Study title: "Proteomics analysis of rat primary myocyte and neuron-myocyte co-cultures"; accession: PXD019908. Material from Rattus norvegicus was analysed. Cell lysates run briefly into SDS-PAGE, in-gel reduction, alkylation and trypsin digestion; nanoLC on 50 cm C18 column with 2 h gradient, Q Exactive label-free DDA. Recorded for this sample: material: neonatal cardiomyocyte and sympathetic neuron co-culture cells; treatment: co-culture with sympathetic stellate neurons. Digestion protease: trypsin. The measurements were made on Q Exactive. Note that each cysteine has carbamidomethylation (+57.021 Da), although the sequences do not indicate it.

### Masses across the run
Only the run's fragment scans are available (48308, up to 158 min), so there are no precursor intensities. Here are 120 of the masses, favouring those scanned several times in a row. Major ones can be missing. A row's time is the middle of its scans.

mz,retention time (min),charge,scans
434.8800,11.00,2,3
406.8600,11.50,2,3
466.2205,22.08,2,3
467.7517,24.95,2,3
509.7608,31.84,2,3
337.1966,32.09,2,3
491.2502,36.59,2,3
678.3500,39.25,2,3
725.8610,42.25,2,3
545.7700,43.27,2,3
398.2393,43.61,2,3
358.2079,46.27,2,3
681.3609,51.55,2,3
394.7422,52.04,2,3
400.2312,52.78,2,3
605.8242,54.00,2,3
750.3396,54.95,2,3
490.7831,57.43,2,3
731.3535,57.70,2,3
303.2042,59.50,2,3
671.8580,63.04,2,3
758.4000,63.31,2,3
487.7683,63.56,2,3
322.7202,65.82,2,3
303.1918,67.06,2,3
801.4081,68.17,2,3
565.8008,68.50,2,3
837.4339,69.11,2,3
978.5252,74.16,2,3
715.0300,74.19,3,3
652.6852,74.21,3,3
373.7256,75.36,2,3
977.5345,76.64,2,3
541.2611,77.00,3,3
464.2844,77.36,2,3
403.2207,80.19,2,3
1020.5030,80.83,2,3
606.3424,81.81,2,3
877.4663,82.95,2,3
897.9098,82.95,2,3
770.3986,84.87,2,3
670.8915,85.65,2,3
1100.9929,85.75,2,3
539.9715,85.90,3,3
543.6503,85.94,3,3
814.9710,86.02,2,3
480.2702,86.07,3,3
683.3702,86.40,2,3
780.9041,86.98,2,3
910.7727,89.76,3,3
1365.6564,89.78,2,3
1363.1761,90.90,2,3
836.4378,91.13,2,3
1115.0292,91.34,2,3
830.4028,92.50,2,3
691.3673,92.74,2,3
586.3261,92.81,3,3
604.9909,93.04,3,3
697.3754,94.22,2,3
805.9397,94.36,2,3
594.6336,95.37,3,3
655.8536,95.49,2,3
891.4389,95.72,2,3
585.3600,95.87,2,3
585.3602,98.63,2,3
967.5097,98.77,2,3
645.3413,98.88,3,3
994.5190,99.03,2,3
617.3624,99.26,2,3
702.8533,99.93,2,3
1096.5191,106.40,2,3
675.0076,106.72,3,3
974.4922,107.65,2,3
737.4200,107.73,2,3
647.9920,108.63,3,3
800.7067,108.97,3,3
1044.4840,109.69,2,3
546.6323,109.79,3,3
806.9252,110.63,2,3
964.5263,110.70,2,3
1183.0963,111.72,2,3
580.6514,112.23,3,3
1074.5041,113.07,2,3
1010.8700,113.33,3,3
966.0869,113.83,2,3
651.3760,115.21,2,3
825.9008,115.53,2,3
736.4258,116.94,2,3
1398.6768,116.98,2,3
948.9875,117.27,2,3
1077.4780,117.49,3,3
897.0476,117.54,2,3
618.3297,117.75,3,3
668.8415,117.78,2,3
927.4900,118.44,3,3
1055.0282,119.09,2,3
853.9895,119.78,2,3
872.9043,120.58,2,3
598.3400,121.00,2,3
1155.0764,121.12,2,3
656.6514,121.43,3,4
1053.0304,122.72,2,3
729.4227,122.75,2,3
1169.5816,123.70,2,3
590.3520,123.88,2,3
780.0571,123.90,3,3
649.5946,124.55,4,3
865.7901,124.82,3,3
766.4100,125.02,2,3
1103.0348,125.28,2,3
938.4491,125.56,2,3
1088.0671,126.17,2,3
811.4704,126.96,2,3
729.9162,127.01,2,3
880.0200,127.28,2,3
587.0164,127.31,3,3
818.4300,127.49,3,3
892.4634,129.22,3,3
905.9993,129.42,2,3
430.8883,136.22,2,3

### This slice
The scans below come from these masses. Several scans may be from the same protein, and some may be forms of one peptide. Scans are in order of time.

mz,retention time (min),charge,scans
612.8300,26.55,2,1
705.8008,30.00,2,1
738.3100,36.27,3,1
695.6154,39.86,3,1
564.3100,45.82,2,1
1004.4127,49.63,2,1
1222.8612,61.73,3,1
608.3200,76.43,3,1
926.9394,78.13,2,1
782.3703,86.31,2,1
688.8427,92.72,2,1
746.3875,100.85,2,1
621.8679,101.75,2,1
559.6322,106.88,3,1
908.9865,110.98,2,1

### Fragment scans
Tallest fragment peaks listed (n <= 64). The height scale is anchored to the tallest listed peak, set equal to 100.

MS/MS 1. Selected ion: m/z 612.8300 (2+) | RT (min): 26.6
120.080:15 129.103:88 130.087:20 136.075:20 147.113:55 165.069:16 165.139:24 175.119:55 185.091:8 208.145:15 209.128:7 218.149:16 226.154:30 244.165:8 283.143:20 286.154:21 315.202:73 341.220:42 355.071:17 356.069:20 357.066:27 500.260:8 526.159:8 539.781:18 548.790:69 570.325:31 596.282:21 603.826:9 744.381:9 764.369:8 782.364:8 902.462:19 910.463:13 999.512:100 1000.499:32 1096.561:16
Shortlist:
1) KPPSASSPGTPAK (0.99)
Fragment annotation:
m/z 147.113: y1
m/z 218.149: y2
m/z 315.202: y3
m/z 570.325: y6
m/z 744.381: y8
m/z 902.462: y10
m/z 999.512: y11
m/z 500.260: y11^2+
m/z 1096.561: y12
m/z 548.790: y12^2+
m/z 226.154: b2
m/z 910.463: b10
m/z 539.781: b12^2+
m/z 129.103: y1-H2O
m/z 130.087: y1-NH3
m/z 208.145: b2-H2O
m/z 209.128: b2-NH3
m/z 603.826: prec-H2O^2+
m/z 185.091: PS internal

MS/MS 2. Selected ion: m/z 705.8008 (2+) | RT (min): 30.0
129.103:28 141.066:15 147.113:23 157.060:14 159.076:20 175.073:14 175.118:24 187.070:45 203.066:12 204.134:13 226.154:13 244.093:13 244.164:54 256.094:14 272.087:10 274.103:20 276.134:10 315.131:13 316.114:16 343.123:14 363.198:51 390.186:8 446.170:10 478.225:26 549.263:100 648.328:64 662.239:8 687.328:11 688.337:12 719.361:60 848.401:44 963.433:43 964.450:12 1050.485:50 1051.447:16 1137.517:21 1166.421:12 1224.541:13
Shortlist:
1) ADSSSDEAVADTSR (0.99)
Fragment annotation:
m/z 175.118: y1
m/z 363.198: y3
m/z 478.225: y4
m/z 549.263: y5
m/z 648.328: y6
m/z 719.361: y7
m/z 848.401: y8
m/z 963.433: y9
m/z 1050.485: y10
m/z 1137.517: y11
m/z 1224.541: y12
m/z 187.070: b2
m/z 274.103: b3
m/z 256.094: b3-H2O
m/z 343.123: b4-H2O
m/z 159.076: a2
m/z 157.060: SS-H2O internal
m/z 175.073: SS internal
m/z 203.066: DS internal
m/z 316.114: DEA internal

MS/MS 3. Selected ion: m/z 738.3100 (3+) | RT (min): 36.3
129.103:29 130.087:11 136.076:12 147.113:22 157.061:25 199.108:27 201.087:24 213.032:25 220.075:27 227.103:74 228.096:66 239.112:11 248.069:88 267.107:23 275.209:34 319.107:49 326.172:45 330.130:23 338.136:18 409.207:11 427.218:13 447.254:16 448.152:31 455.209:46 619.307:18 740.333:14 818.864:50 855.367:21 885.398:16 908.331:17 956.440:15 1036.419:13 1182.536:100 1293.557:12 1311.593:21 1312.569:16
Shortlist:
1) SCAEEPEVEPEAHEGDGDKK (0.90)
Fragment annotation:
m/z 147.113: y1
m/z 275.209: y2
m/z 447.254: y4
m/z 619.307: y6
m/z 885.398: y8
m/z 956.440: y9
m/z 1182.536: y11
m/z 1311.593: y12
m/z 818.864: y15^2+
m/z 248.069: b2
m/z 319.107: b3
m/z 448.152: b4
m/z 129.103: y1-H2O
m/z 130.087: y1-NH3
m/z 1293.557: y12-H2O
m/z 220.075: a2
m/z 199.108: EP-CO internal
m/z 201.087: AE internal
m/z 227.103: EP internal
m/z 239.112: HE-CO internal
m/z 267.107: HE internal
m/z 326.172: PEV internal
m/z 330.130: AEE internal

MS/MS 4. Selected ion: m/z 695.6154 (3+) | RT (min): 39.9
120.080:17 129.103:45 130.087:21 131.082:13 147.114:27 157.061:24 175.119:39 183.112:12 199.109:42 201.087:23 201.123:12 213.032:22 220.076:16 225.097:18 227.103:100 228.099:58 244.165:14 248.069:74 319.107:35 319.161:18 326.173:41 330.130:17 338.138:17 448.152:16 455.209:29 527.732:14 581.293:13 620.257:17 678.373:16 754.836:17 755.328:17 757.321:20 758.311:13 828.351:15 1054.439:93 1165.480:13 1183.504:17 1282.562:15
Against scan 3, this peptide measures about 128.08 Da lighter. Recurring here: scan 3's b2, b3, b4 and y1. Moved by the same mass: that scan's y4 to 319.161 (y3 here), y8 to 757.321 (y7 here), y9 to 828.351 (y8 here), y11 to 1054.439 (y10 here), y12 to 1183.504 (y11 here).
Shortlist:
1) SCAEEPEVEPEAHEGDGDK (0.99)
Fragment annotation:
m/z 147.114: y1
m/z 319.161: y3
m/z 620.257: y6
m/z 757.321: y7
m/z 828.351: y8
m/z 1054.439: y10
m/z 527.732: y10^2+
m/z 1183.504: y11
m/z 1282.562: y12
m/z 754.836: y14^2+
m/z 248.069: b2
m/z 319.107: b3
m/z 448.152: b4
m/z 129.103: y1-H2O
m/z 130.087: y1-NH3
m/z 1165.480: y11-H2O
m/z 220.076: a2
m/z 199.109: EP-CO internal
m/z 201.087: AE internal
m/z 227.103: EP internal
m/z 326.173: PEV internal
m/z 330.130: AEE internal

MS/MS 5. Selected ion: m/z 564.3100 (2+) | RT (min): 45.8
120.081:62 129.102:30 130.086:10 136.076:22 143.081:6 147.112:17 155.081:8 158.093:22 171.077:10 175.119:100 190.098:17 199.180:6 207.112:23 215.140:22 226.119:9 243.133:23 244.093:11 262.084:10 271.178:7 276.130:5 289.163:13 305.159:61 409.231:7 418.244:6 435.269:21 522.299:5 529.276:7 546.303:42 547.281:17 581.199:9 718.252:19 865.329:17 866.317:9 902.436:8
Shortlist: unassigned

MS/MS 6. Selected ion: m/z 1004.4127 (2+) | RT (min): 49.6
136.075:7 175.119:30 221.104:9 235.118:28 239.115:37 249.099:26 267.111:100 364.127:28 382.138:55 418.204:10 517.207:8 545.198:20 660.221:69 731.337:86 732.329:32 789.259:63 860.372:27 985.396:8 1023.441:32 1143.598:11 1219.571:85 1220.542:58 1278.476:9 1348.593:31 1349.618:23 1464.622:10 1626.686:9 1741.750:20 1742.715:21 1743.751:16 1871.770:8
Shortlist:
1) HEDYDEPVYEPSENER (0.99)
Fragment annotation:
m/z 175.119: y1
m/z 418.204: y3
m/z 731.337: y6
m/z 860.372: y7
m/z 1023.441: y8
m/z 1219.571: y10
m/z 1348.593: y11
m/z 732.329: y12^2+
m/z 1626.686: y13
m/z 1741.750: y14
m/z 267.111: b2
m/z 382.138: b3
m/z 545.198: b4
m/z 660.221: b5
m/z 789.259: b6
m/z 985.396: b8
m/z 249.099: b2-H2O
m/z 364.127: b3-H2O
m/z 239.115: a2
m/z 517.207: a4
m/z 136.075: imm. Y

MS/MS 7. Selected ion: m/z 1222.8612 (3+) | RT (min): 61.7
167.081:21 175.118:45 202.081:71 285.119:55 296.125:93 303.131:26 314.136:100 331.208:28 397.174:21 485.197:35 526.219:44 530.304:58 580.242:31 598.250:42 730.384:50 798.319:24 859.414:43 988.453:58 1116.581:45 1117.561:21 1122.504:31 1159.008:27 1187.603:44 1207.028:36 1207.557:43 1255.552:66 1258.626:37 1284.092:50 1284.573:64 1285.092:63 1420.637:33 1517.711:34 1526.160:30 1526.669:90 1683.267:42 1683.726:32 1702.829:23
Shortlist:
1) NSTPSEPDSGQGPPPEEEEGEEEAAKEEAEAQGVR (0.90)
Fragment annotation:
m/z 175.118: y1
m/z 331.208: y3
m/z 530.304: y5
m/z 730.384: y7
m/z 859.414: y8
m/z 988.453: y9
m/z 1116.581: y10
m/z 1187.603: y11
m/z 1258.626: y12
m/z 1207.028: y22^2+
m/z 1255.552: y23^2+
m/z 1284.092: y24^2+
m/z 1526.160: y29^2+
m/z 202.081: b2
m/z 303.131: b3
m/z 285.119: b3-H2O
m/z 598.250: b6-H2O
m/z 296.125: PSE-H2O internal
m/z 314.136: PSE internal
m/z 485.197: PDSGQ internal
m/z 1526.669: y29^2+ isotope

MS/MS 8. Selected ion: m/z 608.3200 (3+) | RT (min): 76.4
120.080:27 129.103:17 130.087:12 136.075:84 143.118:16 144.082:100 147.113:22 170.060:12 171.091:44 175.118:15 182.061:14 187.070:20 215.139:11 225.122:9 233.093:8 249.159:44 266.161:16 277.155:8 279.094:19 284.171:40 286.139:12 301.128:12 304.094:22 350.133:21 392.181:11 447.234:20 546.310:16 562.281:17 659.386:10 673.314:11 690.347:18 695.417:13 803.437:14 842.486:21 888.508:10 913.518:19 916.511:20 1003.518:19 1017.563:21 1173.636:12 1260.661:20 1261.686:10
Shortlist:
1) IYDAVSGIDTQIVYHK picked at isotope +1 (0.99)
Fragment annotation:
m/z 147.113: y1
m/z 284.171: y2
m/z 447.234: y3
m/z 546.310: y4
m/z 659.386: y5
m/z 888.508: y7
m/z 1003.518: y8
m/z 1173.636: y10
m/z 1260.661: y11
m/z 277.155: b2
m/z 392.181: b3
m/z 562.281: b5
m/z 129.103: y1-H2O
m/z 130.087: y1-NH3
m/z 266.161: y2-H2O
m/z 249.159: a2
m/z 286.139: DAV internal
m/z 350.133: YDA internal
m/z 136.075: imm. Y

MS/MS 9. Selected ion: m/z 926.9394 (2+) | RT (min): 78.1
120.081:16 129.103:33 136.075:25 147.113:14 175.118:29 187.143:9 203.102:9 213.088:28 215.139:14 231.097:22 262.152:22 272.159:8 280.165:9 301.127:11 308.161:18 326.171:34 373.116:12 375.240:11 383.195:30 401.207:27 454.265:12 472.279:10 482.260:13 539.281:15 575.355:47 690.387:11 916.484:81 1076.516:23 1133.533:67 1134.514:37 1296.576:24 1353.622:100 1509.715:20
Shortlist:
1) ETLGVGYGCPEDSLISR (0.99)
Fragment annotation:
m/z 175.118: y1
m/z 262.152: y2
m/z 375.240: y3
m/z 575.355: y5
m/z 690.387: y6
m/z 916.484: y8
m/z 1076.516: y9
m/z 1133.533: y10
m/z 1296.576: y11
m/z 1353.622: y12
m/z 1509.715: y14
m/z 231.097: b2
m/z 401.207: b4
m/z 213.088: b2-H2O
m/z 326.171: b3-H2O
m/z 383.195: b4-H2O
m/z 482.260: b5-H2O
m/z 539.281: b6-H2O
m/z 203.102: a2
m/z 215.139: TL internal
m/z 136.075: imm. Y

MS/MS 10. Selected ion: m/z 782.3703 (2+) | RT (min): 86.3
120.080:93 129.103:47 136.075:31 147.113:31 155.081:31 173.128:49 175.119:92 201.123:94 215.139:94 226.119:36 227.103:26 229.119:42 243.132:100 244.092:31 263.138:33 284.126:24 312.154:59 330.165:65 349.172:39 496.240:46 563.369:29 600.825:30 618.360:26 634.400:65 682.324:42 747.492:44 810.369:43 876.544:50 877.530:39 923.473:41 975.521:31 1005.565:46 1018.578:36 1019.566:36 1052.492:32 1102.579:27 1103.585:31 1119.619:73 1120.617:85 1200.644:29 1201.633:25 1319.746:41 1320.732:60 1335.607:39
Shortlist:
1) VEGPEEIQWFSDK (0.99)
Fragment annotation:
m/z 147.113: y1
m/z 349.172: y3
m/z 496.240: y4
m/z 682.324: y5
m/z 810.369: y6
m/z 923.473: y7
m/z 1052.492: y8
m/z 1335.607: y11
m/z 229.119: b2
m/z 129.103: y1-H2O
m/z 201.123: a2
m/z 284.126: EGP internal
m/z 120.080: imm. F

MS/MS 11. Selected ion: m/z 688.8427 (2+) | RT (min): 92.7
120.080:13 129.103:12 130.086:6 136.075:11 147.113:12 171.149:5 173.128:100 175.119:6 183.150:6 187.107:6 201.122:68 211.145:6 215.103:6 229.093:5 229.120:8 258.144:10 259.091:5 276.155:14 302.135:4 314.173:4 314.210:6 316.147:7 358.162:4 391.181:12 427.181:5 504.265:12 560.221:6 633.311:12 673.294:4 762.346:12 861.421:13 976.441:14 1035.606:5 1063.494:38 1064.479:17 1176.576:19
Shortlist:
1) SLLSDVEELDEK (0.99)
Fragment annotation:
m/z 147.113: y1
m/z 276.155: y2
m/z 391.181: y3
m/z 504.265: y4
m/z 633.311: y5
m/z 762.346: y6
m/z 861.421: y7
m/z 976.441: y8
m/z 1063.494: y9
m/z 1176.576: y10
m/z 201.122: b2
m/z 314.210: b3
m/z 129.103: y1-H2O
m/z 130.086: y1-NH3
m/z 258.144: y2-H2O
m/z 173.128: a2
m/z 187.107: DV-CO internal
m/z 215.103: DV internal
m/z 229.120: VE internal
m/z 259.091: EE internal
m/z 302.135: SDV internal
m/z 358.162: VEE internal

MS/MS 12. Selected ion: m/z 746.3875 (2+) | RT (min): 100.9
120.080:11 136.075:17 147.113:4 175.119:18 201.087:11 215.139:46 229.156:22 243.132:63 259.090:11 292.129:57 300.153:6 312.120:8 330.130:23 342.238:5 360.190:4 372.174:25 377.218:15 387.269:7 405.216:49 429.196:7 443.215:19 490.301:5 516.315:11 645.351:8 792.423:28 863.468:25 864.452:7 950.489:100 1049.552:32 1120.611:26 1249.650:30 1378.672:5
Shortlist:
1) IEEAVSAFEELVR (0.99)
Fragment annotation:
m/z 175.119: y1
m/z 387.269: y3
m/z 516.315: y4
m/z 645.351: y5
m/z 792.423: y6
m/z 863.468: y7
m/z 950.489: y8
m/z 1049.552: y9
m/z 1120.611: y10
m/z 1249.650: y11
m/z 1378.672: y12
m/z 243.132: b2
m/z 372.174: b3
m/z 443.215: b4
m/z 215.139: a2
m/z 201.087: EA internal
m/z 259.090: EE internal
m/z 300.153: EAV internal
m/z 312.120: EEA-H2O internal
m/z 330.130: EEA internal
m/z 429.196: EEAV internal
m/z 120.080: imm. F

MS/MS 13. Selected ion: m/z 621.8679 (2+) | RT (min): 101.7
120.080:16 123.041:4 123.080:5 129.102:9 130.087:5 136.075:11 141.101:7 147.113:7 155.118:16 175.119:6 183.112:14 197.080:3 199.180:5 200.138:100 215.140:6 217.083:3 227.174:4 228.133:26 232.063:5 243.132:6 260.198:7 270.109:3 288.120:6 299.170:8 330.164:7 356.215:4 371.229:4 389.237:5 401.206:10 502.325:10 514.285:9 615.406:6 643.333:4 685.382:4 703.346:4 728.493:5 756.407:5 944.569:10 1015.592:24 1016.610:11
Shortlist:
1) NIASEIILEIK (0.99)
Fragment annotation:
m/z 147.113: y1
m/z 260.198: y2
m/z 389.237: y3
m/z 502.325: y4
m/z 615.406: y5
m/z 728.493: y6
m/z 944.569: y8
m/z 1015.592: y9
m/z 228.133: b2
m/z 299.170: b3
m/z 129.102: y1-H2O
m/z 130.087: y1-NH3
m/z 371.229: y3-H2O
m/z 200.138: a2
m/z 199.180: II-CO internal
m/z 215.140: EI-CO internal
m/z 217.083: SE internal
m/z 227.174: II internal
m/z 243.132: EI internal
m/z 270.109: ASE-H2O internal
m/z 288.120: ASE internal
m/z 330.164: SEI internal
m/z 356.215: EII internal
m/z 401.206: IASE internal

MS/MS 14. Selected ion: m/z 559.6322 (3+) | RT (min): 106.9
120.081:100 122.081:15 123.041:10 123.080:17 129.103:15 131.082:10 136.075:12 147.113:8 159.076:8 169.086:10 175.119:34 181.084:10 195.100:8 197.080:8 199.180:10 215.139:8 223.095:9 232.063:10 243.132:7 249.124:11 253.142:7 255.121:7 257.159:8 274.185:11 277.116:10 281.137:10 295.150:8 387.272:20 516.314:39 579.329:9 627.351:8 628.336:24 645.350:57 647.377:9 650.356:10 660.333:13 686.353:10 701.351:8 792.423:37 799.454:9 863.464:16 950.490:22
Compared with scan 12, the neutral mass is about 185.11 Da heavier. Recurring here: scan 12's y1, y3, y4, y5, y6, y7 and y8. Moved by the same mass: scan 12's b4 to 628.336 (b6 here).
Shortlist:
1) GKIEEAVSAFEELVR (0.99)
Fragment annotation:
m/z 175.119: y1
m/z 274.185: y2
m/z 387.272: y3
m/z 516.314: y4
m/z 645.350: y5
m/z 792.423: y6
m/z 863.464: y7
m/z 950.490: y8
m/z 628.336: b6
m/z 257.159: y2-NH3
m/z 627.351: y5-H2O
m/z 131.082: SA-CO internal
m/z 159.076: SA internal
m/z 215.139: IE-CO internal
m/z 243.132: IE internal
m/z 249.124: FE-CO internal
m/z 277.116: FE internal
m/z 120.081: imm. F

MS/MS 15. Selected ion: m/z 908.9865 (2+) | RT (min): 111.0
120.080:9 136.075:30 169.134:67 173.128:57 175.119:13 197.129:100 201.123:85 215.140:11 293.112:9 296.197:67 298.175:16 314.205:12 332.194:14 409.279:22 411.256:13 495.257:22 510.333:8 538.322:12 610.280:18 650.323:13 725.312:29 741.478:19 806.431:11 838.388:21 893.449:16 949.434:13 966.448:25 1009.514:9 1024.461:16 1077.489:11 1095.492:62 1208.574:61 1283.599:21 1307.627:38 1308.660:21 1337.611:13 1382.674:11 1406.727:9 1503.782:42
Shortlist:
1) SLLPVVLEQLDDYNAK (0.99)
Fragment annotation:
m/z 332.194: y3
m/z 495.257: y4
m/z 610.280: y5
m/z 725.312: y6
m/z 838.388: y7
m/z 966.448: y8
m/z 1095.492: y9
m/z 1208.574: y10
m/z 1307.627: y11
m/z 1406.727: y12
m/z 1503.782: y13
m/z 201.123: b2
m/z 314.205: b3
m/z 411.256: b4
m/z 510.333: b5
m/z 949.434: y8-NH3
m/z 1077.489: y9-H2O
m/z 296.197: b3-H2O
m/z 173.128: a2
m/z 169.134: PV-CO internal
m/z 197.129: PV internal
m/z 409.279: LPVV internal
m/z 538.322: PVVLE internal
m/z 136.075: imm. Y

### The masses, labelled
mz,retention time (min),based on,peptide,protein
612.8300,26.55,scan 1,KPPSASSPGTPAK,Gorasp1
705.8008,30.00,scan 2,ADSSSDEAVADTSR,Lama4
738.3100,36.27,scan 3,SCAEEPEVEPEAHEGDGDKK,Hdgf
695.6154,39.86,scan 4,SCAEEPEVEPEAHEGDGDK,Hdgf
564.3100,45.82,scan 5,unknown,-
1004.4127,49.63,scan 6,HEDYDEPVYEPSENER,Asph
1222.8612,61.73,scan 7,NSTPSEPDSGQGPPPEEEEGEEEAAKEEAEAQGVR,Hdgf
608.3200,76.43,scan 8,IYDAVSGIDTQIVYHK picked at isotope +1,Lama4
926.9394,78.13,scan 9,ETLGVGYGCPEDSLISR,Lama4
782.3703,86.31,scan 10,VEGPEEIQWFSDK,Clybl
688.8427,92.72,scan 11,SLLSDVEELDEK,Lama4
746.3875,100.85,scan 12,IEEAVSAFEELVR,Asph
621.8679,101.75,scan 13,NIASEIILEIK,Ece1
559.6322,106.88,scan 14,GKIEEAVSAFEELVR,Asph
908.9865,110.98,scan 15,SLLPVVLEQLDDYNAK,Lama4

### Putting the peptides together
- Scans 2, 8, 9, 11 and 15: 5 peptides of Laminin subunit alpha-4 (Lama4, F1LTF8). These scans cover residues 341-352, 462-477, 644-659, 676-689 and 1214-1230 of its 1817 residues.
- Scans 3, 4 and 7: 3 peptides of Hepatoma-derived growth factor (Hdgf, Q8VHK7). These scans cover residues 107-126 and 198-232 of its 237 residues.
- Scans 6, 12 and 14: 3 peptides of Aspartate-beta-hydroxylase (Asph, A0ABK0M848). These scans cover residues 273-288 and 349-363 of its 752 residues.